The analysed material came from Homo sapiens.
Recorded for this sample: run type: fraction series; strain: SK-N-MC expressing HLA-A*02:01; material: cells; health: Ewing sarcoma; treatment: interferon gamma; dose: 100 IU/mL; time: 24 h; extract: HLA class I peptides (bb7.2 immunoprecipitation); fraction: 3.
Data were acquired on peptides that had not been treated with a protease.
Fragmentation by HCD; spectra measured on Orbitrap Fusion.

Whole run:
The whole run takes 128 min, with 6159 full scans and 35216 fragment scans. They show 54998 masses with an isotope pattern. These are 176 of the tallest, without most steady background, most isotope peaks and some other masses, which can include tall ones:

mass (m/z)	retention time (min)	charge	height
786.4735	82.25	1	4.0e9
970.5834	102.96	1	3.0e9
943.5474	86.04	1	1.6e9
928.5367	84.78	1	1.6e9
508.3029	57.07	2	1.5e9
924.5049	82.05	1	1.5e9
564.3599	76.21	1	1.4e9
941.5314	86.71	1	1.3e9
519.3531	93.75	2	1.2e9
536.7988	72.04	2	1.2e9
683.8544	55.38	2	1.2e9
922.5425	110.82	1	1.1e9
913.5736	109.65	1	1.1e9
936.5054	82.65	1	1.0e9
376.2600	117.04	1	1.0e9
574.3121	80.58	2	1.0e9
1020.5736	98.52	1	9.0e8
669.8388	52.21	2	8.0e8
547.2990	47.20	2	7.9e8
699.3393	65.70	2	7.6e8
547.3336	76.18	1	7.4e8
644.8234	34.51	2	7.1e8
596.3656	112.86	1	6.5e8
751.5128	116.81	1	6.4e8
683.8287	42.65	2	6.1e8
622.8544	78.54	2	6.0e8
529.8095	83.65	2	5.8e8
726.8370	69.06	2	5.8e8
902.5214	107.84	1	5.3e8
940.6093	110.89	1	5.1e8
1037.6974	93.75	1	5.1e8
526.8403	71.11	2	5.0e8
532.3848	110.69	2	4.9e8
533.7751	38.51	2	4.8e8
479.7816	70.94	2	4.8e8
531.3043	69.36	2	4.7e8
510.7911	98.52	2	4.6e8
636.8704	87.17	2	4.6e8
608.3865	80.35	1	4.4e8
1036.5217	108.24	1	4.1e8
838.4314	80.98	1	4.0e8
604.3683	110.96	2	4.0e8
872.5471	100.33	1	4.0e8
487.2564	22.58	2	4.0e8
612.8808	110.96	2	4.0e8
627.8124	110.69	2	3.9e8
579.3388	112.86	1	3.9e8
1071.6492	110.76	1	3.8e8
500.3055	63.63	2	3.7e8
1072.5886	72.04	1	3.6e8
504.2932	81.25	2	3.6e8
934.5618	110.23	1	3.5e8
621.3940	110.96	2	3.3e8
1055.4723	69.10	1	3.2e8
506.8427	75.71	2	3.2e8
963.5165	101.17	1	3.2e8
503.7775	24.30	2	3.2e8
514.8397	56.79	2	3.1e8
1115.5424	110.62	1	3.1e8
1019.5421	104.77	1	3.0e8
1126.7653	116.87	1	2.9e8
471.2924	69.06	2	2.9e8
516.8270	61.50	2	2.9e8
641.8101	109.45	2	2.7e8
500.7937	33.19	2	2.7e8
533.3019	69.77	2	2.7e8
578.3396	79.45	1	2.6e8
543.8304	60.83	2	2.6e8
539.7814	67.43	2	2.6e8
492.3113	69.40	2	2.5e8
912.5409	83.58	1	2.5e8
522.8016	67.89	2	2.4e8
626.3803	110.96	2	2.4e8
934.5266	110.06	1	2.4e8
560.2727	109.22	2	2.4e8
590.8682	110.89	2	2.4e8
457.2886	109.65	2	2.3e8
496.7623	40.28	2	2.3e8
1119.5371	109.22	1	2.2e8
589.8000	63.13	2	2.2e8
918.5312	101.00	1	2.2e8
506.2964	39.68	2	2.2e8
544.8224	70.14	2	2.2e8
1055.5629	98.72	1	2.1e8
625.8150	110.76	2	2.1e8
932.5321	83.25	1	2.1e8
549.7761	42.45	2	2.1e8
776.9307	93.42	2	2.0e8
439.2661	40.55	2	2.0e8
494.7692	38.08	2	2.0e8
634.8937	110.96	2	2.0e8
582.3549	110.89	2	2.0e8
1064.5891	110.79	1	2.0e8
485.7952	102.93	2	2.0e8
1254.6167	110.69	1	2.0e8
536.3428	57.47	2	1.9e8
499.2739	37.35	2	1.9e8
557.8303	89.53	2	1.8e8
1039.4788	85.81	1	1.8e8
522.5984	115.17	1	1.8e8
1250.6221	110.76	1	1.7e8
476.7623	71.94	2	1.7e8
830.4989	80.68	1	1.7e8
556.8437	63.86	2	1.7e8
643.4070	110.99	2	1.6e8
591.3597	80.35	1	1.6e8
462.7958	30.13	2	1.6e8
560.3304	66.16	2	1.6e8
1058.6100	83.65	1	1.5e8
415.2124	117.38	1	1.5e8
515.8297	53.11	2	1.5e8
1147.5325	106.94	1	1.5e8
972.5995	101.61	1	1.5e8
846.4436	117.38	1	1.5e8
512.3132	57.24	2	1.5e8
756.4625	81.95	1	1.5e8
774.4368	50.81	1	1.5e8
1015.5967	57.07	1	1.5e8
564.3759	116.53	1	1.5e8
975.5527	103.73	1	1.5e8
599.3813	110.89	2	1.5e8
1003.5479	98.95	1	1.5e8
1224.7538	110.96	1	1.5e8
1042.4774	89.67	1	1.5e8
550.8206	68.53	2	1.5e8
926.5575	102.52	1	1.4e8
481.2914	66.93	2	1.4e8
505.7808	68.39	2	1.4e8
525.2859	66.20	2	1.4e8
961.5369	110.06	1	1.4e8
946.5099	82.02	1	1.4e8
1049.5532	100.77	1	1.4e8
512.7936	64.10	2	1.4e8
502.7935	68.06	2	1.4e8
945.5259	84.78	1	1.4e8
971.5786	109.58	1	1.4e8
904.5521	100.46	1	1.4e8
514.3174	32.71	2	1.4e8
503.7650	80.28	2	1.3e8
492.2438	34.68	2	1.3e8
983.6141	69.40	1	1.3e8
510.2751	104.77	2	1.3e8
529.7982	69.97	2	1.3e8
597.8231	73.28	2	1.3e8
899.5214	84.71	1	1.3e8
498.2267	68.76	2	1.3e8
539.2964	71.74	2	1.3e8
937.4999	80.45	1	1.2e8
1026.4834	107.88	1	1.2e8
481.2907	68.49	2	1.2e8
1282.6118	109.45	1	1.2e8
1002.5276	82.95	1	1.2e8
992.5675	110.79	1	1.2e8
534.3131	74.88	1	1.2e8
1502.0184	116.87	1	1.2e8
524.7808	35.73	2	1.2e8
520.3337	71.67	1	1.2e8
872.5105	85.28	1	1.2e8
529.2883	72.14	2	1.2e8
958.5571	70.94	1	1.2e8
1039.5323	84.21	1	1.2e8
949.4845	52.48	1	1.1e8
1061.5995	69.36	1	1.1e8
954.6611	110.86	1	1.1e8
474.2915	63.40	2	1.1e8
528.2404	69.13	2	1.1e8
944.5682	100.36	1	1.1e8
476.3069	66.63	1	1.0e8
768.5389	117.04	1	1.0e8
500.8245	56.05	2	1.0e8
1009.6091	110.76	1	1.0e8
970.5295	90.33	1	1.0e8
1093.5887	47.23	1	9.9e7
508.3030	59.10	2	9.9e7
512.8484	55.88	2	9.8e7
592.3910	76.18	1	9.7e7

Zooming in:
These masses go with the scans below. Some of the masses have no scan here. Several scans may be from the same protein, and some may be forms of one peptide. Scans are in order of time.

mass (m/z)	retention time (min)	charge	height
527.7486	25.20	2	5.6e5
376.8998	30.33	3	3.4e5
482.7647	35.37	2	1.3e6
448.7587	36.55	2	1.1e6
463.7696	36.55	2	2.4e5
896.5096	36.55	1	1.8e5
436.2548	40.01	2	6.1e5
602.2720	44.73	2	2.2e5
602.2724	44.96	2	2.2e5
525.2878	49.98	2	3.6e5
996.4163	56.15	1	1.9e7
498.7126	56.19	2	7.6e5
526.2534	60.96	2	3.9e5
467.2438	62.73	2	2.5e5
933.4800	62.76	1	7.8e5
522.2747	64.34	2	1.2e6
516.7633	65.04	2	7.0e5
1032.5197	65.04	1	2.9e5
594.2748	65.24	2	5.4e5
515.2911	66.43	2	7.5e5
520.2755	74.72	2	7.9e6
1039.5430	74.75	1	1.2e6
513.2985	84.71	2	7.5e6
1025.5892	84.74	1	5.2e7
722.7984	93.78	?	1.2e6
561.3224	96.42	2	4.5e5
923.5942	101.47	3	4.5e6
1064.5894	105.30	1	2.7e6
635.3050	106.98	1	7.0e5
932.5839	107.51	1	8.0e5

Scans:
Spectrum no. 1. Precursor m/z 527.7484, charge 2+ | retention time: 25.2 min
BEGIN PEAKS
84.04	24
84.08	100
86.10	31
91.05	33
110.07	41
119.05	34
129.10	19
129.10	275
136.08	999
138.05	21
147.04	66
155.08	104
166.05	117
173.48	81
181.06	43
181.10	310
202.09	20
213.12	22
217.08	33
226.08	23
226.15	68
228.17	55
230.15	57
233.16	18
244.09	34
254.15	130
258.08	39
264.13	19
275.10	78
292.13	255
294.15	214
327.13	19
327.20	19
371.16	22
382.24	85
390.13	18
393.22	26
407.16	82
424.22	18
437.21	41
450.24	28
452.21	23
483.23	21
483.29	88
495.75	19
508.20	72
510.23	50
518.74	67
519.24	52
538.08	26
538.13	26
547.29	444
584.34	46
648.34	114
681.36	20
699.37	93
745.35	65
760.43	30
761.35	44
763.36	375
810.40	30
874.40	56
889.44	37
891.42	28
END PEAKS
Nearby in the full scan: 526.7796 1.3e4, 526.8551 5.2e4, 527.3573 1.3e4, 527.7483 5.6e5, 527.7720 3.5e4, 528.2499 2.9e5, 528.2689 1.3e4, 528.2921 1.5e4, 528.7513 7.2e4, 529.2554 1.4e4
Assigned peaks:
m/z 166.05: y1
m/z 294.15: y2
m/z 393.22: y3
m/z 450.24: y4
m/z 547.29: y5
m/z 648.34: y6
m/z 763.36: y7
m/z 891.42: y8
m/z 292.13: b2
m/z 407.16: b3
m/z 508.20: b4
m/z 761.35: b7
m/z 889.44: b8
m/z 230.15: y2-CH4SO
m/z 483.29: y5-CH4SO
m/z 584.34: y6-CH4SO
m/z 699.37: y7-CH4SO
m/z 745.35: y7-H2O
m/z 874.40: y8-NH3
m/z 437.21: y8-H2O++
m/z 275.10: b2-NH3
m/z 390.13: b3-NH3
m/z 264.13: a2
m/z 495.75: prec-CH4SO++
m/z 518.74: prec-H2O++
m/z 519.24: prec-NH3++
m/z 155.08: internal PG
m/z 217.08: internal DT
m/z 228.17: internal VK
m/z 244.09: internal QD
m/z 254.15: internal PGV
m/z 371.16: internal DTPG
m/z 382.24: internal PGVK
m/z 84.04: immonium Q-NH3
m/z 84.08: immonium K-NH3
m/z 136.08: immonium Y
Interpretation: YQDTPGVKM(ox)
Estimated confidence: almost certain
Not ruled out: none found
Source protein: ATP-citrate synthase (ACLY, P53396)

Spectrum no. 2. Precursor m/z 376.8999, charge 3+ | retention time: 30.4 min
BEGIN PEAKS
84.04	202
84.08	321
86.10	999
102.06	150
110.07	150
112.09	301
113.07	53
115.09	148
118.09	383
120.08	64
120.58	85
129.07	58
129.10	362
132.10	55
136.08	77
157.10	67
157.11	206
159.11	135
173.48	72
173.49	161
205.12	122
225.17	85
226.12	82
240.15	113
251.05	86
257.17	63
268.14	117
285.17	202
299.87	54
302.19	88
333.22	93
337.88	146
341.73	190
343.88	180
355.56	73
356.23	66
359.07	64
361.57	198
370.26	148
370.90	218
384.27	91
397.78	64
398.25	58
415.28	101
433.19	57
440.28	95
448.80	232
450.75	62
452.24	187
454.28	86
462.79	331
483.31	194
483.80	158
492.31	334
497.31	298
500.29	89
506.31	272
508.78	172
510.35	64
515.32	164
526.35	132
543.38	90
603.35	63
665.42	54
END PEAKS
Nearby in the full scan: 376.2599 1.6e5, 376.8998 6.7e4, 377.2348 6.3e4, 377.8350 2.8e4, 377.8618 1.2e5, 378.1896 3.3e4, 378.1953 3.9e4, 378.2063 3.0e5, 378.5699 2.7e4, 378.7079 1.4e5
Assigned peaks:
m/z 118.09: y1
m/z 205.12: y2
m/z 603.35: y5
m/z 285.17: b2
m/z 398.25: b3
m/z 526.35: b4
m/z 341.73: b5++
m/z 462.79: b7++
m/z 506.31: b8++
m/z 268.14: b2-NH3
m/z 665.42: b5-NH3
m/z 333.22: b5-NH3++
m/z 454.28: b7-NH3++
m/z 497.31: b8-H2O++
m/z 257.17: a2
m/z 370.26: a3
m/z 370.90: prec-H2O+++
m/z 84.04: immonium E-H2O
m/z 84.08: immonium K-NH3
m/z 86.10: immonium L/I
m/z 102.06: immonium E
m/z 112.09: immonium R-NH3
Interpretation: RQLKRLESV
Estimated confidence: almost certain
Not ruled out: none found
Source protein: Multidrug resistance-associated protein 1 (ABCC1, P33527) (or a close relative)

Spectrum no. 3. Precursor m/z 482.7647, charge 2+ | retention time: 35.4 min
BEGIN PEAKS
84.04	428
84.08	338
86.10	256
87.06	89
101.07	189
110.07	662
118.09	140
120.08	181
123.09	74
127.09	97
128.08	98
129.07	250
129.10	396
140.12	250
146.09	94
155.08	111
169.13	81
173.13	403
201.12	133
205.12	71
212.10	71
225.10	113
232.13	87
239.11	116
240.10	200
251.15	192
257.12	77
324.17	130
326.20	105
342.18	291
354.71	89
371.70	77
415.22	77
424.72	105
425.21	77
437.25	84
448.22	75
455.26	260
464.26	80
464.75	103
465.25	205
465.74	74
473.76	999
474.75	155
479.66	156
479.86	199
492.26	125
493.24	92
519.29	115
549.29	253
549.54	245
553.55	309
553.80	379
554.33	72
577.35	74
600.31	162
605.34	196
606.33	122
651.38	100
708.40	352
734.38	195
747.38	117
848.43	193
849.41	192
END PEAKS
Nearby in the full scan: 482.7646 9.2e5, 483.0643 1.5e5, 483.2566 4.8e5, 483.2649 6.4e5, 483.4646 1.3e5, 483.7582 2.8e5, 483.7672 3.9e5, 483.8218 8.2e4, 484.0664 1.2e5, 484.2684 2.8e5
Assigned peaks:
m/z 118.09: y1
m/z 205.12: y2
m/z 342.18: y3
m/z 455.26: y4
m/z 554.33: y5
m/z 651.38: y6
m/z 326.20: y6++
m/z 708.40: y7
m/z 354.71: y7++
m/z 257.12: b2
m/z 324.17: y3-H2O
m/z 437.25: y4-H2O
m/z 239.11: b2-H2O
m/z 240.10: b2-NH3
m/z 492.26: b5-H2O
m/z 493.24: b5-NH3
m/z 605.34: b6-H2O
m/z 606.33: b6-NH3
m/z 371.70: b7-H2O++
m/z 415.22: b8-H2O++
m/z 101.07: a1
m/z 473.76: prec-H2O++
m/z 127.09: internal GP-CO
m/z 155.08: internal GP
m/z 225.10: internal HS
m/z 251.15: internal LH
m/z 84.04: immonium Q-NH3
m/z 86.10: immonium L/I
m/z 110.07: immonium H
Interpretation: QQGPVLHSV
Estimated confidence: almost certain
Not ruled out: none found
Source protein: Homeobox protein cut-like 1 (CUX1, P39880)

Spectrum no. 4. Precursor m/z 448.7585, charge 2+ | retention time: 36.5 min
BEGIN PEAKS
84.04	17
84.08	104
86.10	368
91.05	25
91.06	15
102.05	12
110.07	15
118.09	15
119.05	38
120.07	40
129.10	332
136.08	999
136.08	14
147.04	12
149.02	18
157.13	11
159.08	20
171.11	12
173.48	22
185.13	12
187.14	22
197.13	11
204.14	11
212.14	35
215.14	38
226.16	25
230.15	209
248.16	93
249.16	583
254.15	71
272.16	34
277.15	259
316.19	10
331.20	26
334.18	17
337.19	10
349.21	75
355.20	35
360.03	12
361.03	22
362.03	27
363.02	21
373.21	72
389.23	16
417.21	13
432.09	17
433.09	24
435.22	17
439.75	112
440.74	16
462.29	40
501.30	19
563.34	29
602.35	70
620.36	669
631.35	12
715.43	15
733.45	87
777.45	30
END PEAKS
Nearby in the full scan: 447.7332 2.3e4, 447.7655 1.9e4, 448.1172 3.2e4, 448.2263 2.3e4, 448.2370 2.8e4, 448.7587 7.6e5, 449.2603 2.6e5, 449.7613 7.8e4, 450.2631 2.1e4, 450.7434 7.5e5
Assigned peaks:
m/z 120.07: y1
m/z 248.16: y2
m/z 349.21: y3
m/z 462.29: y4
m/z 563.34: y5
m/z 620.36: y6
m/z 733.45: y7
m/z 277.15: b2
m/z 334.18: b3
m/z 435.22: b4
m/z 777.45: b7
m/z 389.23: b7++
m/z 102.05: y1-H2O
m/z 230.15: y2-H2O
m/z 331.20: y3-H2O
m/z 602.35: y6-H2O
m/z 715.43: y7-H2O
m/z 417.21: b4-H2O
m/z 631.35: b6-H2O
m/z 249.16: a2
m/z 439.75: prec-H2O++
m/z 159.08: internal GT
m/z 171.11: internal LG
m/z 187.14: internal TI-CO
m/z 197.13: internal TI-H2O
m/z 215.14: internal TI
m/z 254.15: internal LGT-H2O
m/z 272.16: internal LGT
m/z 316.19: internal TIT
m/z 373.21: internal GTIT
m/z 84.08: immonium K-NH3
m/z 86.10: immonium L/I
m/z 136.08: immonium Y
Interpretation: YLGTITKT
Estimated confidence: almost certain
Not ruled out: none found
Source protein: COP9 signalosome complex subunit 6 (COPS6, Q7L5N1)

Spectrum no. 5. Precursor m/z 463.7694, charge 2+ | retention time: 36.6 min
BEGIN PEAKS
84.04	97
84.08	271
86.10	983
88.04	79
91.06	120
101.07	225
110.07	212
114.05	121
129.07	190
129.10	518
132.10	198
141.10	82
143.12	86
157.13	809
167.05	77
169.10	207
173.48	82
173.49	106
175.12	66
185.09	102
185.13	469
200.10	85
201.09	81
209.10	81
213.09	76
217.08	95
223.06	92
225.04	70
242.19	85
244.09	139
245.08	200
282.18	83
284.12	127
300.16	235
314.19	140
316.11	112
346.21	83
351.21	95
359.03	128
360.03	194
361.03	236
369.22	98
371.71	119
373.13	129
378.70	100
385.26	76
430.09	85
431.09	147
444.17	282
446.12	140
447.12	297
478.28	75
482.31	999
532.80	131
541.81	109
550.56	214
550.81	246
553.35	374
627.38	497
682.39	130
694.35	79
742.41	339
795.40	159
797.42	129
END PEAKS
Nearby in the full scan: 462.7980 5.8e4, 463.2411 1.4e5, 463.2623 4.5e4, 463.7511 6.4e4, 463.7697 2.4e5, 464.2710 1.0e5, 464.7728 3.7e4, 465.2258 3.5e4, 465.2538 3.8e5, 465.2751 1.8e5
Assigned peaks:
m/z 346.21: y3
m/z 627.38: y6
m/z 314.19: y6++
m/z 742.41: y7
m/z 371.71: y7++
m/z 185.13: b2
m/z 300.16: b3
m/z 200.10: y2-H2O
m/z 201.09: y2-NH3
m/z 157.13: a2
m/z 282.18: internal PAL
m/z 284.12: internal DPA
m/z 84.04: immonium Q-NH3
m/z 84.08: immonium K-NH3
m/z 86.10: immonium L/I
m/z 88.04: immonium D
m/z 101.07: immonium Q
Interpretation: ALDPALKQA
Estimated confidence: highly likely
Not ruled out: none found
Source protein: Homeobox protein cut-like 1 (CUX1, P39880)

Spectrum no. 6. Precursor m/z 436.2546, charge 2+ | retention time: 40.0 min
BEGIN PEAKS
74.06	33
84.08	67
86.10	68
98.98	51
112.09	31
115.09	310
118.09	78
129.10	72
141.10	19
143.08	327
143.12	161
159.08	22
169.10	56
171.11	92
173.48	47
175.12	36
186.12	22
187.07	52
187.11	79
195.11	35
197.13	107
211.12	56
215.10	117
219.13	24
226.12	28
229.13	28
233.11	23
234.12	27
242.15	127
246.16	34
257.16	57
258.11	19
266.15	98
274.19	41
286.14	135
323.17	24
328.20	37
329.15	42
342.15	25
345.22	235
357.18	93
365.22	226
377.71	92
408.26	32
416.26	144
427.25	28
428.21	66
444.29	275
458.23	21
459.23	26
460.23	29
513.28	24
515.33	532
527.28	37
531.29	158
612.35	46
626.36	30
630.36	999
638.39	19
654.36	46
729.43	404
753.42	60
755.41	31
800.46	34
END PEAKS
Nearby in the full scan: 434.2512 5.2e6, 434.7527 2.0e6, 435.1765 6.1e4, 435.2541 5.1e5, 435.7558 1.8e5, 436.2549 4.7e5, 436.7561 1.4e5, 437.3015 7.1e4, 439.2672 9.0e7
Assigned peaks:
m/z 118.09: y1
m/z 274.19: y2
m/z 345.22: y3
m/z 444.29: y4
m/z 515.33: y5
m/z 630.36: y6
m/z 729.43: y7
m/z 365.22: y7++
m/z 800.46: y8
m/z 143.08: b2
m/z 242.15: b3
m/z 357.18: b4
m/z 428.21: b5
m/z 527.28: b6
m/z 377.71: b8++
m/z 257.16: y2-NH3
m/z 328.20: y3-NH3
m/z 612.35: y6-H2O
m/z 115.09: a2
m/z 427.25: prec-H2O++
m/z 143.12: internal AV-CO
m/z 159.08: internal DA-CO
m/z 171.11: internal AV
m/z 187.07: internal DA
m/z 187.11: internal VD-CO
m/z 215.10: internal VD
m/z 286.14: internal AVD
m/z 112.09: immonium R-NH3
Interpretation: AAVDAVARV
Estimated confidence: almost certain
Not ruled out: none found
Source protein: Nucleolar complex protein 4 homolog (NOC4L, Q9BVI4)

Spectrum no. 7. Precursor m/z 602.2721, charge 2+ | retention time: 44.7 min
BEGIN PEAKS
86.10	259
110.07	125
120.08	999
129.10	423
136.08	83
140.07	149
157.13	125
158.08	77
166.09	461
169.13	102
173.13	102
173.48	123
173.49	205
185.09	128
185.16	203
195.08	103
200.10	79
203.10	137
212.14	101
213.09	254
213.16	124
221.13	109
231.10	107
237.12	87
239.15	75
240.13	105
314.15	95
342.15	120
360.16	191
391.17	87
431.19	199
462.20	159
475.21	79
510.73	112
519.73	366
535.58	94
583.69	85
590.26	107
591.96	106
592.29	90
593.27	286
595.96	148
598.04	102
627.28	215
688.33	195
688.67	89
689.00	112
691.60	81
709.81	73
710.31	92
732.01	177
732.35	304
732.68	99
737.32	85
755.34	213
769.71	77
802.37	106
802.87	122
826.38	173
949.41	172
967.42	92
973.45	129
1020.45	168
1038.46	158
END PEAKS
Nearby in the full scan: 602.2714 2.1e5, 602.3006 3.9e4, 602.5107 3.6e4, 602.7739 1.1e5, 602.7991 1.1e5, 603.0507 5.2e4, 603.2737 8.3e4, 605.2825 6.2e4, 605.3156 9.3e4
Assigned peaks:
m/z 166.09: y1
m/z 237.12: y2
m/z 627.28: y5
m/z 755.34: y6
m/z 826.38: y7
m/z 973.45: y8
m/z 231.10: b2
m/z 967.42: b8
m/z 1038.46: b9
m/z 519.73: b9++
m/z 737.32: y6-H2O
m/z 213.09: b2-H2O
m/z 360.16: b3-H2O
m/z 431.19: b4-H2O
m/z 688.33: b6-NH3
m/z 949.41: b8-H2O
m/z 475.21: b8-H2O++
m/z 1020.45: b9-H2O
m/z 510.73: b9-H2O++
m/z 203.10: a2
m/z 593.27: prec-H2O++
m/z 200.10: internal AQ
m/z 391.17: internal KM(ox)D
m/z 462.20: internal KM(ox)DA
m/z 120.08: immonium F
Interpretation: ETFAQKM(ox)DAF
Estimated confidence: almost certain
Not ruled out: none found
Source protein: Deoxyhypusine synthase (DHPS, P49366)

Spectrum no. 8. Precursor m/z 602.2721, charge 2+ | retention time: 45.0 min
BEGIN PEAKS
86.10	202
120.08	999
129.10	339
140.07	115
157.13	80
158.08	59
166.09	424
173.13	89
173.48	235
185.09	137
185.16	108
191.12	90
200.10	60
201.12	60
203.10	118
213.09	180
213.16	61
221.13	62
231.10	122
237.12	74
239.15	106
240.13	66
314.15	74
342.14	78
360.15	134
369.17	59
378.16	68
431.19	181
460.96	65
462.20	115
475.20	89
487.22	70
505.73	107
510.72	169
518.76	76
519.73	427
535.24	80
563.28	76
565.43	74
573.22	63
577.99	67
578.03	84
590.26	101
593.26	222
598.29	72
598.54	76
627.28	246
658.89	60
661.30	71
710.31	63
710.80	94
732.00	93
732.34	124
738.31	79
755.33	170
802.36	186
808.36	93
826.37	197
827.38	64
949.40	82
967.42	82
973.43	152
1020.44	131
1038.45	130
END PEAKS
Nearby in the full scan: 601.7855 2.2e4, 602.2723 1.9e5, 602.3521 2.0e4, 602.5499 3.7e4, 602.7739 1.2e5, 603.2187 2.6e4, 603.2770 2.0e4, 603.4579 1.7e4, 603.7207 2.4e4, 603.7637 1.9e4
Same precursor as scan 7 and at about the same time. Shared peaks include that scan's b9, b9++, y1, y2, y5, y6, y7 and y8.
Assigned peaks:
m/z 166.09: y1
m/z 237.12: y2
m/z 627.28: y5
m/z 314.15: y5++
m/z 755.33: y6
m/z 826.37: y7
m/z 973.43: y8
m/z 487.22: y8++
m/z 231.10: b2
m/z 378.16: b3
m/z 967.42: b8
m/z 1038.45: b9
m/z 519.73: b9++
m/z 563.28: y5-CH4SO
m/z 738.31: y6-NH3
m/z 369.17: y6-H2O++
m/z 808.36: y7-H2O
m/z 213.09: b2-H2O
m/z 360.15: b3-H2O
m/z 431.19: b4-H2O
m/z 949.40: b8-H2O
m/z 475.20: b8-H2O++
m/z 1020.44: b9-H2O
m/z 510.72: b9-H2O++
m/z 203.10: a2
m/z 593.26: prec-H2O++
m/z 200.10: internal AQ
m/z 462.20: internal KM(ox)DA
m/z 120.08: immonium F
Interpretation: ETFAQKM(ox)DAF
Estimated confidence: almost certain
Not ruled out: none found
Source protein: Deoxyhypusine synthase (DHPS, P49366)

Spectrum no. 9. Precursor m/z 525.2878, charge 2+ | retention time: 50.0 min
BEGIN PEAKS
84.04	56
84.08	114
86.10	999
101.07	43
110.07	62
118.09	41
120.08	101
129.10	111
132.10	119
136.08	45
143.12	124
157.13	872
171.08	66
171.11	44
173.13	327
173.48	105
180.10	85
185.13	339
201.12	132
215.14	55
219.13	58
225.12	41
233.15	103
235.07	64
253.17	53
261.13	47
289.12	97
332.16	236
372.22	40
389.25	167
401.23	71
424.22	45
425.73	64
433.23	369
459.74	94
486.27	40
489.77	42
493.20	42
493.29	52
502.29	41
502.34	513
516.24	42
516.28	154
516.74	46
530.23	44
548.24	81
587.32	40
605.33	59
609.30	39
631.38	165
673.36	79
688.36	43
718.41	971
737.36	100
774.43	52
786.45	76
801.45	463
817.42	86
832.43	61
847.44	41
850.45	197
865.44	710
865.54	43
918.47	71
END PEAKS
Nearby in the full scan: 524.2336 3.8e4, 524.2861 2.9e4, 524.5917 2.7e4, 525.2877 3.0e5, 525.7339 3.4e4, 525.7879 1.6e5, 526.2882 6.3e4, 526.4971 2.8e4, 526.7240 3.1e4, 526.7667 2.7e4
Assigned peaks:
m/z 132.10: y1
m/z 233.15: y2
m/z 389.25: y3
m/z 502.34: y4
m/z 631.38: y5
m/z 718.41: y6
m/z 865.44: y7
m/z 433.23: y7++
m/z 489.77: y8++
m/z 185.13: b2
m/z 332.16: b3
m/z 548.24: b5
m/z 817.42: b7
m/z 918.47: b8
m/z 459.74: b8++
m/z 215.14: y2-H2O
m/z 372.22: y3-NH3
m/z 801.45: y7-CH4SO
m/z 847.44: y7-H2O
m/z 401.23: y7-CH4SO++
m/z 424.22: y7-H2O++
m/z 530.23: b5-H2O
m/z 157.13: a2
m/z 493.29: prec-CH4SO++
m/z 516.28: prec-H2O++
m/z 235.07: internal M(ox)S
m/z 261.13: internal IM(ox)
m/z 486.27: internal SELR
m/z 84.04: immonium E-H2O
m/z 86.10: immonium L/I
Interpretation: AIM(ox)SELRTI
Estimated confidence: almost certain
Not ruled out: none found
Source protein: Protein WWC3 (WWC3, Q9ULE0)

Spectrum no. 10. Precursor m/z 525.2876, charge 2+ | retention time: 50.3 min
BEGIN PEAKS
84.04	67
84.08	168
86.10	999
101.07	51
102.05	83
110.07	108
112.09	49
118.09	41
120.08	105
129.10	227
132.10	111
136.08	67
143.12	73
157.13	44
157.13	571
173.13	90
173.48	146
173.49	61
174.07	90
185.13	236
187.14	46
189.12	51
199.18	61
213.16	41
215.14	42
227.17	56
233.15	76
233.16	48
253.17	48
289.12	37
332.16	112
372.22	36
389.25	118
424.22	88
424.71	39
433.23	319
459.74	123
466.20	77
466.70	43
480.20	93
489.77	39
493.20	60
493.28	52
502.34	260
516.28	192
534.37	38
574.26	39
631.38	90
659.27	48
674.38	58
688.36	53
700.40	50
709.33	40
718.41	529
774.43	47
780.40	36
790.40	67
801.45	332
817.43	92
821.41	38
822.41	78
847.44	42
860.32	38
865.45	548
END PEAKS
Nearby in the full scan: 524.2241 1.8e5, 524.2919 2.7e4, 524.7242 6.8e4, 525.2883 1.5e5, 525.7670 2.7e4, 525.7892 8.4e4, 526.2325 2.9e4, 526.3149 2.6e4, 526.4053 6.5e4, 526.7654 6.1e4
The same precursor as scan 9 and at about the same time. Recurring here: that scan's y2, y3, y4, y5, y6, y7, y7++ and y8++.
Assigned peaks:
m/z 132.10: y1
m/z 233.15: y2
m/z 389.25: y3
m/z 502.34: y4
m/z 631.38: y5
m/z 718.41: y6
m/z 865.45: y7
m/z 433.23: y7++
m/z 489.77: y8++
m/z 185.13: b2
m/z 332.16: b3
m/z 817.43: b7
m/z 459.74: b8++
m/z 215.14: y2-H2O
m/z 372.22: y3-NH3
m/z 700.40: y6-H2O
m/z 801.45: y7-CH4SO
m/z 847.44: y7-H2O
m/z 424.22: y7-H2O++
m/z 424.71: y7-NH3++
m/z 157.13: a2
m/z 516.28: prec-H2O++
m/z 84.04: immonium E-H2O
m/z 86.10: immonium L/I
m/z 102.05: immonium E
m/z 112.09: immonium R-NH3
Interpretation: AIM(ox)SELRTI
Estimated confidence: almost certain
Not ruled out: none found
Source protein: Protein WWC3 (WWC3, Q9ULE0)

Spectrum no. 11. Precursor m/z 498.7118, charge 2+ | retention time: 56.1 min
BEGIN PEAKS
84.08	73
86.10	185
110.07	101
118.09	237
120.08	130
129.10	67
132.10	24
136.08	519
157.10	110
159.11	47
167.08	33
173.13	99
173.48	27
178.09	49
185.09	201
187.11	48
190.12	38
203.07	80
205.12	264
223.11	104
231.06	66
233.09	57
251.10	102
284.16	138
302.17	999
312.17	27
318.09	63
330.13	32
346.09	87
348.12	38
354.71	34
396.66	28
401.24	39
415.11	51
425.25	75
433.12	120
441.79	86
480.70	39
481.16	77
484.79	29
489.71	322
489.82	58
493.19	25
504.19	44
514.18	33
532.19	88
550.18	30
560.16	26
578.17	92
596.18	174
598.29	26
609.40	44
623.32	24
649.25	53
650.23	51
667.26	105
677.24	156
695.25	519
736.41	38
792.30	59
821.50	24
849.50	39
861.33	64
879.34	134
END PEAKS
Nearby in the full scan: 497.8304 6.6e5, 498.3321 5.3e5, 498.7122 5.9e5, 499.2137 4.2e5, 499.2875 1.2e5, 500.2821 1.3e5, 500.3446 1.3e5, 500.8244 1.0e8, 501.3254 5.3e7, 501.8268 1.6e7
Assigned peaks:
m/z 118.09: y1
m/z 205.12: y2
m/z 302.17: y3
m/z 401.24: y4
m/z 251.10: b2
m/z 481.16: b4
m/z 596.18: b5
m/z 695.25: b6
m/z 792.30: b7
m/z 879.34: b8
m/z 187.11: y2-H2O
m/z 284.16: y3-H2O
m/z 233.09: b2-H2O
m/z 348.12: b3-H2O
m/z 578.17: b5-H2O
m/z 677.24: b6-H2O
m/z 861.33: b8-H2O
m/z 223.11: a2
m/z 667.26: a6
m/z 489.71: prec-H2O++
m/z 157.10: internal PS-CO
m/z 167.08: internal PS-H2O
m/z 185.09: internal PS
m/z 203.07: internal SD
m/z 231.06: internal DD
m/z 318.09: internal SDD
m/z 330.13: internal DDV
m/z 346.09: internal DDD
m/z 433.12: internal SDDD
m/z 136.08: immonium Y
Interpretation: YSDDDVPSV
Estimated confidence: almost certain
Not ruled out: none found
Source protein: ATPase family AAA domain-containing protein 2 (ATAD2, Q6PL18)

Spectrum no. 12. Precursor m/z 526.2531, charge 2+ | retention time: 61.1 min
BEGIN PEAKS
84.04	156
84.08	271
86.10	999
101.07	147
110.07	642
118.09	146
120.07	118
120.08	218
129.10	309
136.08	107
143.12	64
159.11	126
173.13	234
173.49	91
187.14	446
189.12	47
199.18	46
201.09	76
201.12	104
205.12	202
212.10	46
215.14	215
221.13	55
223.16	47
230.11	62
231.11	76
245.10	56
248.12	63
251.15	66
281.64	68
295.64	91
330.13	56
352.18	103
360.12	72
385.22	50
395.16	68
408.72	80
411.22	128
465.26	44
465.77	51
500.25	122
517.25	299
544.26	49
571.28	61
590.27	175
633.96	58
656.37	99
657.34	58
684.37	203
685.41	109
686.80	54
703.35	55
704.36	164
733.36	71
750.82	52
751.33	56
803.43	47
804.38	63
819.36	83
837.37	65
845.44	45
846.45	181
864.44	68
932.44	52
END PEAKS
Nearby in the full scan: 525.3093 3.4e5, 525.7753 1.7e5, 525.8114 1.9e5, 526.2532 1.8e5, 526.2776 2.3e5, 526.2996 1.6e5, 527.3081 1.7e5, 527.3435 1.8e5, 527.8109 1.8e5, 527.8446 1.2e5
Assigned peaks:
m/z 120.07: y1
m/z 248.12: y2
m/z 395.16: y3
m/z 837.37: y7
m/z 215.14: b2
m/z 544.26: b5
m/z 657.34: b6
m/z 804.38: b7
m/z 932.44: b8
m/z 230.11: y2-H2O
m/z 819.36: y7-H2O
m/z 187.14: a2
m/z 517.25: prec-H2O++
m/z 330.13: internal AEE
m/z 84.04: immonium E-H2O
m/z 86.10: immonium L/I
m/z 101.07: immonium Q
Interpretation: TLAEELM(ox)QT
Estimated confidence: almost certain
Not ruled out: none found
Source protein: Tyrosine-protein kinase Fer (FER, P16591)
Probably co-isolated: RLDDAIHVL, charge 2, m/z 526.30; its peaks: b3 385.22, b4 500.25, b5 571.28, b6 684.37

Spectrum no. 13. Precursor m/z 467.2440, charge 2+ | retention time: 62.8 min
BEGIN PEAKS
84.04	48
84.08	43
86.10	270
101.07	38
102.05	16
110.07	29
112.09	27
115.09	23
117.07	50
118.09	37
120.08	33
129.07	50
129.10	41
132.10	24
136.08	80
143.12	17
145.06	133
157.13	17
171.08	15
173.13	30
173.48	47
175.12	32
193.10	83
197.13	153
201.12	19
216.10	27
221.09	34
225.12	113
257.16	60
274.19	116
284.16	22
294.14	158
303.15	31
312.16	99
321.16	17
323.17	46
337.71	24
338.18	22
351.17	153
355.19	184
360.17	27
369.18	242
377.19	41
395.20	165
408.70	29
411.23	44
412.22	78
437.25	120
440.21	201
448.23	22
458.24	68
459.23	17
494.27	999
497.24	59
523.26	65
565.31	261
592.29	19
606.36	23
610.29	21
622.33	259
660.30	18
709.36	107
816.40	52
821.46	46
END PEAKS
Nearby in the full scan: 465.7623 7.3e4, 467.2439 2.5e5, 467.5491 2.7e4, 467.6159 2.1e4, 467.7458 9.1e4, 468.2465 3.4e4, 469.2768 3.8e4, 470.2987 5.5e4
Assigned peaks:
m/z 118.09: y1
m/z 274.19: y2
m/z 437.25: y3
m/z 494.27: y4
m/z 565.31: y5
m/z 622.33: y6
m/z 709.36: y7
m/z 355.19: y7++
m/z 225.12: b2
m/z 312.16: b3
m/z 369.18: b4
m/z 440.21: b5
m/z 497.24: b6
m/z 660.30: b7
m/z 816.40: b8
m/z 408.70: b8++
m/z 257.16: y2-NH3
m/z 294.14: b3-H2O
m/z 351.17: b4-H2O
m/z 84.04: a1
m/z 197.13: a2
m/z 284.16: a3
m/z 412.22: a5
m/z 458.24: prec-H2O++
m/z 117.07: internal SG-CO
m/z 129.07: internal GA
m/z 145.06: internal SG
m/z 173.13: internal LS-CO
m/z 193.10: internal GY-CO
m/z 201.12: internal LS
m/z 216.10: internal SGA
m/z 221.09: internal GY
m/z 377.19: internal GYR
m/z 448.23: internal AGYR
m/z 86.10: immonium L/I
m/z 101.07: immonium Q
m/z 112.09: immonium R-NH3
m/z 136.08: immonium Y
Interpretation: (pyro)-QLSGAGYRV
Estimated confidence: almost certain
Not ruled out: none found
Source protein: EP300-interacting inhibitor of differentiation 1 (EID1, Q9Y6B2)

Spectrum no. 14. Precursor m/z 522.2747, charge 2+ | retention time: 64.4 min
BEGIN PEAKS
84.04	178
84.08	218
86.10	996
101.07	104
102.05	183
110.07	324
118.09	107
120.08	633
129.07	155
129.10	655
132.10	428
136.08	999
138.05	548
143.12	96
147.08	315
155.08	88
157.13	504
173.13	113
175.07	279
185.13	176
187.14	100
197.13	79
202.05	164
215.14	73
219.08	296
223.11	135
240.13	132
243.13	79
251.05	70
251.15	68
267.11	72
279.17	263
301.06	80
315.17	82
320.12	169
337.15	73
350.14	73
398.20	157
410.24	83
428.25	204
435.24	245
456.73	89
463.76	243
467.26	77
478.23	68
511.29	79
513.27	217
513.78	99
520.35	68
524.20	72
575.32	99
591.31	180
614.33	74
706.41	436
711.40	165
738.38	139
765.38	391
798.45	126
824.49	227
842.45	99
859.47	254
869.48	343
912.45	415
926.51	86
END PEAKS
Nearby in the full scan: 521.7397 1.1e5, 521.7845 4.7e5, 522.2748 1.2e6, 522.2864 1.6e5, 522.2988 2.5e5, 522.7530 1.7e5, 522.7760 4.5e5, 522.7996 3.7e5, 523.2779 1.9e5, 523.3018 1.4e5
Assigned peaks:
m/z 132.10: y1
m/z 279.17: y2
m/z 520.35: y4
m/z 706.41: y6
m/z 869.48: y7
m/z 435.24: y7++
m/z 175.07: b2
m/z 524.20: b5
m/z 765.38: b7
m/z 912.45: b8
m/z 456.73: b8++
m/z 320.12: b3-H2O
m/z 147.08: a2
m/z 513.27: prec-H2O++
m/z 315.17: internal GEK
m/z 350.14: internal YGE
m/z 428.25: internal GEKI
m/z 478.23: internal YGEK
m/z 84.04: immonium E-H2O
m/z 84.08: immonium K-NH3
m/z 86.10: immonium L/I
m/z 102.05: immonium E
m/z 120.08: immonium F
m/z 136.08: immonium Y
Interpretation: SSYGEKIFL
Estimated confidence: almost certain
Not ruled out: none found
Source protein: Kelch repeat and BTB domain-containing protein 3 (KBTBD3, Q8NAB2)
Probably co-isolated: AM(ox)LTVLHEI, charge 2, m/z 521.78; its peaks: b2 219.08, y3 398.20, y4 511.29, y6 711.40, y7 824.49

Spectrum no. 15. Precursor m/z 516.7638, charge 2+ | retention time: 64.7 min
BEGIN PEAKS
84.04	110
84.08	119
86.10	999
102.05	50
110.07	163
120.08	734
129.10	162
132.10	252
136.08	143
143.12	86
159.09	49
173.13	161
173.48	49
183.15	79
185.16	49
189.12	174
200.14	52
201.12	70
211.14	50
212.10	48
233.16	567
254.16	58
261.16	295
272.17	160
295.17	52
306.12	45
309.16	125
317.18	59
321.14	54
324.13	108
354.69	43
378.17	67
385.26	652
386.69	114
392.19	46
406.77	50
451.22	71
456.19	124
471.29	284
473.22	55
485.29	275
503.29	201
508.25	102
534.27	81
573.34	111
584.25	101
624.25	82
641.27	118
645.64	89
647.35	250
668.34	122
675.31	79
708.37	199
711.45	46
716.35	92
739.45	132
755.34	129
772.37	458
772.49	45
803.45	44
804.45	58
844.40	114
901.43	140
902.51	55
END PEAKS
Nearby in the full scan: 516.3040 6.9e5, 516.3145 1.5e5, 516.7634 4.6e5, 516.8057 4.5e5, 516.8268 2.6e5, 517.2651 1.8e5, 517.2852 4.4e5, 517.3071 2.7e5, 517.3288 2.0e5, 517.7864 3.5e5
Assigned peaks:
m/z 132.10: y1
m/z 189.12: y2
m/z 317.18: y3
m/z 675.31: y6
m/z 772.37: y7
m/z 261.16: b2
m/z 716.35: b6
m/z 844.40: b7
m/z 901.43: b8
m/z 708.37: y7-CH4SO
m/z 755.34: y7-NH3
m/z 233.16: a2
m/z 508.25: prec-NH3++
m/z 183.15: internal LP-CO
m/z 211.14: internal LP
m/z 212.10: internal PN
m/z 309.16: internal PPN
m/z 456.19: internal PPNM(ox)
m/z 584.25: internal PPNM(ox)Q
m/z 641.27: internal PPNM(ox)QG
m/z 84.04: immonium Q-NH3
m/z 86.10: immonium L/I
m/z 120.08: immonium F
Interpretation: FLPPNM(ox)QGL
Estimated confidence: almost certain
Not ruled out: none found
Source protein: Cilia- and flagella-associated protein 298 (CFAP298, P57076)

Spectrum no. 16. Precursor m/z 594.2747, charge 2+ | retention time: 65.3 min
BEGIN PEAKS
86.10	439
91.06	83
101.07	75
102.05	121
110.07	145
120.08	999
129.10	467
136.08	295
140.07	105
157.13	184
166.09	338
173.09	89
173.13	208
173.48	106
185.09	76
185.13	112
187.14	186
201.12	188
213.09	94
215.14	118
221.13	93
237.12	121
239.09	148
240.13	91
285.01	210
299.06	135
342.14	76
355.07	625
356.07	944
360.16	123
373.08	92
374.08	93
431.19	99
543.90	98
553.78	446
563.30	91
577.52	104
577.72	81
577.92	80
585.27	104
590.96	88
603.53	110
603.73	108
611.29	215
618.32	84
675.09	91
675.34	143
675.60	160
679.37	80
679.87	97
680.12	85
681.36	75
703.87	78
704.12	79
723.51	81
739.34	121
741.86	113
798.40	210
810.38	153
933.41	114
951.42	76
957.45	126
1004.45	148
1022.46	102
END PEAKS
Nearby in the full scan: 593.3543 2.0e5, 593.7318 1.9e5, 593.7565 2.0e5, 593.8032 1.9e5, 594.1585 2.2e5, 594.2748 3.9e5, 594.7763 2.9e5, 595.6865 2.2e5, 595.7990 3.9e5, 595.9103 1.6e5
Against scan 7, this peptide measures about 15.99 Da lighter. The peaks in common include that scan's y1 and y2. Shifted by that mass: that scan's b8 to 951.42, b9 to 1022.46, y5 to 611.29, y6 to 739.34, y7 to 810.38.
Assigned peaks:
m/z 166.09: y1
m/z 237.12: y2
m/z 611.29: y5
m/z 739.34: y6
m/z 810.38: y7
m/z 957.45: y8
m/z 951.42: b8
m/z 1022.46: b9
m/z 213.09: b2-H2O
m/z 360.16: b3-H2O
m/z 431.19: b4-H2O
m/z 933.41: b8-H2O
m/z 1004.45: b9-H2O
m/z 102.05: a1
m/z 585.27: prec-H2O++
m/z 101.07: immonium Q
m/z 120.08: immonium F
Interpretation: ETFAQKMDAF
Estimated confidence: almost certain
Not ruled out: none found
Source protein: Deoxyhypusine synthase (DHPS, P49366)

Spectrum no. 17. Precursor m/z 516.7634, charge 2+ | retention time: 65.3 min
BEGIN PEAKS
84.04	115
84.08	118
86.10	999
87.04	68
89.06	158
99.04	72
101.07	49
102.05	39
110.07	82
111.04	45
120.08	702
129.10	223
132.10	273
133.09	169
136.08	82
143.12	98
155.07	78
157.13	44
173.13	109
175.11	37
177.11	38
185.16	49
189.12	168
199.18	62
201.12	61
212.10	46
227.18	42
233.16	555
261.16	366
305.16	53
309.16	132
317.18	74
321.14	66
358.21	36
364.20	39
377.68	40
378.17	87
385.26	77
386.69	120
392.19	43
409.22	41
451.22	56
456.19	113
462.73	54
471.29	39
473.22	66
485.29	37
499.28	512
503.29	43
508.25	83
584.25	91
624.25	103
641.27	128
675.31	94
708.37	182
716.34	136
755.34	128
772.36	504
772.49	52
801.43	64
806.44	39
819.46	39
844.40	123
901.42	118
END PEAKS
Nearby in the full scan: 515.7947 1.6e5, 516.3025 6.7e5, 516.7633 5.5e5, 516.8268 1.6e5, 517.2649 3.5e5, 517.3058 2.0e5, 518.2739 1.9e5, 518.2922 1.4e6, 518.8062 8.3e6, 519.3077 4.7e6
Same precursor as scan 15. Shared peaks include that scan's b6, b7, b8, y1, y2, y3, y6 and y7.
Assigned peaks:
m/z 132.10: y1
m/z 189.12: y2
m/z 317.18: y3
m/z 675.31: y6
m/z 772.36: y7
m/z 261.16: b2
m/z 358.21: b3
m/z 716.34: b6
m/z 844.40: b7
m/z 901.42: b8
m/z 708.37: y7-CH4SO
m/z 755.34: y7-NH3
m/z 233.16: a2
m/z 508.25: prec-NH3++
m/z 212.10: internal PN
m/z 309.16: internal PPN
m/z 456.19: internal PPNM(ox)
m/z 584.25: internal PPNM(ox)Q
m/z 641.27: internal PPNM(ox)QG
m/z 84.04: immonium Q-NH3
m/z 86.10: immonium L/I
m/z 101.07: immonium Q
m/z 120.08: immonium F
Interpretation: FLPPNM(ox)QGL
Estimated confidence: almost certain
Not ruled out: none found
Source protein: Cilia- and flagella-associated protein 298 (CFAP298, P57076)

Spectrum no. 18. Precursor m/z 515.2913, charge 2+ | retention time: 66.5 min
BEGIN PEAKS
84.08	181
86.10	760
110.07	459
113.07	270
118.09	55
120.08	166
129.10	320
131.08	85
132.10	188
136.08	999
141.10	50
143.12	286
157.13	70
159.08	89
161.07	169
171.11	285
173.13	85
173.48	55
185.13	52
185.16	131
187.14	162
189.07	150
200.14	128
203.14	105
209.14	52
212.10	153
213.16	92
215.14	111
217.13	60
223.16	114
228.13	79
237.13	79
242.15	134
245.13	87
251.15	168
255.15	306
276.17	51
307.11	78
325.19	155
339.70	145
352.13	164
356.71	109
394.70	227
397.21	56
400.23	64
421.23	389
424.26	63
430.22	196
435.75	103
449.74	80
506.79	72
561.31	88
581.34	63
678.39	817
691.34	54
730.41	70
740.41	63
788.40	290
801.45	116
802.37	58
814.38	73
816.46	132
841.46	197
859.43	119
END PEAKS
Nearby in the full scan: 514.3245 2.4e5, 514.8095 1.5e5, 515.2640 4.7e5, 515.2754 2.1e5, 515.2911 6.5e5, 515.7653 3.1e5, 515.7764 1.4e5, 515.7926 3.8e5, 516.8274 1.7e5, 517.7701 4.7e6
Assigned peaks:
m/z 132.10: y1
m/z 203.14: y2
m/z 251.15: b2
m/z 740.41: b6
m/z 449.74: b8++
m/z 185.13: y2-H2O
m/z 223.16: a2
m/z 84.08: immonium K-NH3
m/z 86.10: immonium L/I
m/z 110.07: immonium H
m/z 120.08: immonium F
Interpretation: HLKDFVSAL
Estimated confidence: almost certain
Not ruled out: none found
Source protein: Multidrug resistance-associated protein 1 (ABCC1, P33527)
Probably co-isolated: GMYPNLVHV, charge 2, m/z 515.26; its peaks: y1 118.09, b2 189.07, y2 255.15, b3 352.13, y5 581.34, y6 678.39, y7 841.46

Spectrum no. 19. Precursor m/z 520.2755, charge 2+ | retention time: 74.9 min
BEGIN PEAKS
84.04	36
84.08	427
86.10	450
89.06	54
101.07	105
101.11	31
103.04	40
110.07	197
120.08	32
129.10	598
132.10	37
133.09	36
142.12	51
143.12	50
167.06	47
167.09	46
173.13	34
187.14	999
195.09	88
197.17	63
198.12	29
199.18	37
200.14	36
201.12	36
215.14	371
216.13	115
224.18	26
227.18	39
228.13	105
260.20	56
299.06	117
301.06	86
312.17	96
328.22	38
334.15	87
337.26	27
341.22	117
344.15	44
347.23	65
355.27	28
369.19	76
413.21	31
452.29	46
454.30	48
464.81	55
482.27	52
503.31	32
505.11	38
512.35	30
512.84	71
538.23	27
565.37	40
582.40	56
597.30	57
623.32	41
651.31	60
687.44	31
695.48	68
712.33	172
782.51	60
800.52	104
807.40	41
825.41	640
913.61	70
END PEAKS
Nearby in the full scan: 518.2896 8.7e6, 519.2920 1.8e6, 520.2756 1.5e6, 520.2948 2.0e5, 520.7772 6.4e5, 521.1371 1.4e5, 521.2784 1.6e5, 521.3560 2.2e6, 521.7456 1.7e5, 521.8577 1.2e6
Assigned peaks:
m/z 312.17: y3
m/z 369.19: y4
m/z 482.27: y5
m/z 597.30: y6
m/z 712.33: y7
m/z 825.41: y8
m/z 413.21: y8++
m/z 215.14: b2
m/z 328.22: b3
m/z 807.40: y8-H2O
m/z 187.14: a2
m/z 167.09: internal GH-CO
m/z 195.09: internal GH
m/z 199.18: internal IL-CO
m/z 227.18: internal IL
m/z 344.15: internal LDD
m/z 86.10: immonium L/I
m/z 110.07: immonium H
Interpretation: TILDDIGHGV
Estimated confidence: almost certain
Not ruled out: none found
Source protein: Abl interactor 2 (ABI2, Q9NYB9)

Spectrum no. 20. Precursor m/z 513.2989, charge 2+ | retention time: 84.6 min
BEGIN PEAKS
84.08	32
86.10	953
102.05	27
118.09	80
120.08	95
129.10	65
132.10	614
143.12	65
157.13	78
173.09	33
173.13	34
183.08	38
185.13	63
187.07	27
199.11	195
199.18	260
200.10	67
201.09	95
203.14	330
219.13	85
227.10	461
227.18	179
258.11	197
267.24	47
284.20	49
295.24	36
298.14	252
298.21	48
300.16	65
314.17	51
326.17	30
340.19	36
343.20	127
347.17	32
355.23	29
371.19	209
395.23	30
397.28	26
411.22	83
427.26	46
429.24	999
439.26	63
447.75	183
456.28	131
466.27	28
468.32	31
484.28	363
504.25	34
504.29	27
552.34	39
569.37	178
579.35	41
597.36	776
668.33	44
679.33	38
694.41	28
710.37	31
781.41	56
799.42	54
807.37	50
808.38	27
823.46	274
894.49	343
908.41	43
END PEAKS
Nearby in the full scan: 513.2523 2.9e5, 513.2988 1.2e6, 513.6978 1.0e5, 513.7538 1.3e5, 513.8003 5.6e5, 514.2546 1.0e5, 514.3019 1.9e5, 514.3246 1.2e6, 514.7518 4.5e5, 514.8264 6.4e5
Assigned peaks:
m/z 132.10: y1
m/z 203.14: y2
m/z 429.24: y4
m/z 799.42: y8
m/z 227.18: b2
m/z 298.21: b3
m/z 427.26: b4
m/z 484.28: b5
m/z 597.36: b6
m/z 694.41: b7
m/z 823.46: b8
m/z 894.49: b9
m/z 185.13: y2-H2O
m/z 314.17: y3-H2O
m/z 411.22: y4-H2O
m/z 710.37: y7-H2O
m/z 781.41: y8-H2O
m/z 466.27: b5-H2O
m/z 579.35: b6-H2O
m/z 199.18: a2
m/z 456.28: a5
m/z 569.37: a6
m/z 504.29: prec-H2O++
m/z 173.09: internal AE-CO
m/z 183.08: internal AE-H2O
m/z 187.07: internal EG
m/z 199.11: internal PE-CO
m/z 201.09: internal AE
m/z 227.10: internal PE
m/z 258.11: internal AEG
m/z 298.14: internal PEA
m/z 300.16: internal EGI
m/z 340.19: internal IPE
m/z 371.19: internal IAEG
m/z 86.10: immonium L/I
m/z 102.05: immonium E
Interpretation: IIAEGIPEAL
Estimated confidence: almost certain
Not ruled out: none found
Source protein: ATP-citrate synthase (ACLY, P53396)
Probably co-isolated: AQFPESFTV, charge 2, m/z 513.25; its peaks: y1 118.09, b2 200.10, y2 219.13, b3 347.17, y6 679.33, b7 807.37, b8 908.41

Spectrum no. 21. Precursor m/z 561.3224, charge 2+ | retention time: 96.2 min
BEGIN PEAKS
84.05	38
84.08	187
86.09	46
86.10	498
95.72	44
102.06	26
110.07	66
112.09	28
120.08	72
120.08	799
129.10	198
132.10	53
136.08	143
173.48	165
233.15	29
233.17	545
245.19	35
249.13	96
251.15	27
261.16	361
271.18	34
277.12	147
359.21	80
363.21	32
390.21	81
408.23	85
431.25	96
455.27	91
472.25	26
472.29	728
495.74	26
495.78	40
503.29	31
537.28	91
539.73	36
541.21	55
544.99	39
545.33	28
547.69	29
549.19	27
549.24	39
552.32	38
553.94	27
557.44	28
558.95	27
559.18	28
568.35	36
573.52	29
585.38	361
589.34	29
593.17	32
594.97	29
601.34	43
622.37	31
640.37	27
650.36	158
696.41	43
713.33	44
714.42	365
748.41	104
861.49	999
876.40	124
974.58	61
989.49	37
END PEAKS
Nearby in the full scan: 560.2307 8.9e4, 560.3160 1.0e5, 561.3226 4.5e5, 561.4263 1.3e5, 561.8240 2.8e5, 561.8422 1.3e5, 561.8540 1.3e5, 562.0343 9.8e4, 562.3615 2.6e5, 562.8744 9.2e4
Assigned peaks:
m/z 132.10: y1
m/z 472.29: y4
m/z 585.38: y5
m/z 714.42: y6
m/z 861.49: y7
m/z 431.25: y7++
m/z 974.58: y8
m/z 261.16: b2
m/z 408.23: b3
m/z 537.28: b4
m/z 650.36: b5
m/z 495.78: b8++
m/z 271.18: y2-NH3
m/z 455.27: y4-NH3
m/z 568.35: y5-NH3
m/z 696.41: y6-H2O
m/z 233.17: a2
m/z 622.37: a5
m/z 552.32: prec-H2O++
m/z 249.13: internal FE-CO
m/z 277.12: internal FE
m/z 390.21: internal LFE
m/z 503.29: internal LFEL
m/z 84.05: immonium E-H2O
m/z 86.10: immonium L/I
m/z 102.06: immonium E
m/z 112.09: immonium R-NH3
m/z 120.08: immonium F
Interpretation: FLFELPSRL
Estimated confidence: almost certain
Not ruled out: none found
Source protein: Vacuolar protein sorting-associated protein 51 homolog (VPS51, Q9UID3)

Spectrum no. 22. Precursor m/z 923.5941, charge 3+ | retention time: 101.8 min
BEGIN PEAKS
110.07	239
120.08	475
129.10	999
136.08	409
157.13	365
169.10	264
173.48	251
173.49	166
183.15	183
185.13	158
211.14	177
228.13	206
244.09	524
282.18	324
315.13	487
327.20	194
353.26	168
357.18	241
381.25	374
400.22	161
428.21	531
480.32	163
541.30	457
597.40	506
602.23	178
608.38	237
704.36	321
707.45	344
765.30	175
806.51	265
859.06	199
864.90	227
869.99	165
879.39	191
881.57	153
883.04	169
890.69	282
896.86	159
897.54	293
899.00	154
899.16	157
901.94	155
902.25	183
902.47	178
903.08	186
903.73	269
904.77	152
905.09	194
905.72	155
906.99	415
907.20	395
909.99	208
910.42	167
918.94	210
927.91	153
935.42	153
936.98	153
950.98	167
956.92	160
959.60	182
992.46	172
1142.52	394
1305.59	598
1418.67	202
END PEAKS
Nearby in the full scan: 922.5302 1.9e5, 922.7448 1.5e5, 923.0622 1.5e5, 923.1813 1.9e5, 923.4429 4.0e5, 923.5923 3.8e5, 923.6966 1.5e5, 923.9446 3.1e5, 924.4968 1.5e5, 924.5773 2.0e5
Assigned peaks: nothing assigned
Interpretation: unknown

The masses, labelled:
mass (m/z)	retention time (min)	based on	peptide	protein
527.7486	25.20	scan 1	YQDTPGVKM(ox)	ACLY
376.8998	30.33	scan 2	RQLKRLESV	ABCC1 (or a close relative)
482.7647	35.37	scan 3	QQGPVLHSV	CUX1
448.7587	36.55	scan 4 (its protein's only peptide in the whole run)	YLGTITKT	COPS6 (rests on one peptide)
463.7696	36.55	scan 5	ALDPALKQA	CUX1
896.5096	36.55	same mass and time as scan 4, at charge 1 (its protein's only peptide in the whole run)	YLGTITKT	COPS6 (rests on one peptide)
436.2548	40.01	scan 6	AAVDAVARV	NOC4L
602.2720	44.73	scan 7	ETFAQKM(ox)DAF	DHPS
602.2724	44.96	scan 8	ETFAQKM(ox)DAF	DHPS
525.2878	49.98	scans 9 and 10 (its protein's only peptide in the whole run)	AIM(ox)SELRTI	WWC3 (rests on one peptide)
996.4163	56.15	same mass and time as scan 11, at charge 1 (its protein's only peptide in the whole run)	YSDDDVPSV	ATAD2 (rests on one peptide)
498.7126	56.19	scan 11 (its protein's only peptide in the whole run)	YSDDDVPSV	ATAD2 (rests on one peptide)
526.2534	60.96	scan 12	TLAEELM(ox)QT	FER
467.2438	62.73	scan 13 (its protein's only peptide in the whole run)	(pyro)-QLSGAGYRV	EID1 (rests on one peptide)
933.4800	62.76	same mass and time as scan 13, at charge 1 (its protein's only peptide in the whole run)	(pyro)-QLSGAGYRV	EID1 (rests on one peptide)
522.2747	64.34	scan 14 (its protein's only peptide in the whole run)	SSYGEKIFL	KBTBD3 (rests on one peptide)
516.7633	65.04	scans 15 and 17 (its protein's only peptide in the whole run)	FLPPNM(ox)QGL	CFAP298 (rests on one peptide)
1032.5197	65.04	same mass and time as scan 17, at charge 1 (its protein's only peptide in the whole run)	FLPPNM(ox)QGL	CFAP298 (rests on one peptide)
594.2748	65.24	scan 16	ETFAQKMDAF	DHPS
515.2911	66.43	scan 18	HLKDFVSAL	ABCC1
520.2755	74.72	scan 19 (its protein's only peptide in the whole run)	TILDDIGHGV	ABI2 (rests on one peptide)
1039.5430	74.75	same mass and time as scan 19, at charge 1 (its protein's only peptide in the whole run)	TILDDIGHGV	ABI2 (rests on one peptide)
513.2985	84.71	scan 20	IIAEGIPEAL	ACLY
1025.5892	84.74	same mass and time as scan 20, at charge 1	IIAEGIPEAL	ACLY
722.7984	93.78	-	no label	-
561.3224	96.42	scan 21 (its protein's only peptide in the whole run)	FLFELPSRL	VPS51 (rests on one peptide)
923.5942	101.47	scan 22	no label	-
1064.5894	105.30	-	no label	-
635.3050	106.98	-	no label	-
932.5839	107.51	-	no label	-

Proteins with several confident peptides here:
- Scans 1 and 20: 2 peptides of ATP-citrate synthase (ACLY, P53396). These scans cover residues 596-605 and 704-712 of its 1101 residues.
- Scans 2 and 18: 2 peptides of Multidrug resistance-associated protein 1 (ABCC1, P33527). These scans cover residues 1138-1146 and 1407-1415 of its 1531 residues. 1 of the peptides could also come from a close relative.
- Scans 3 and 5: 2 peptides of Homeobox protein cut-like 1 (CUX1, P39880). These scans cover residues 723-731 and 1021-1029 of its 1505 residues.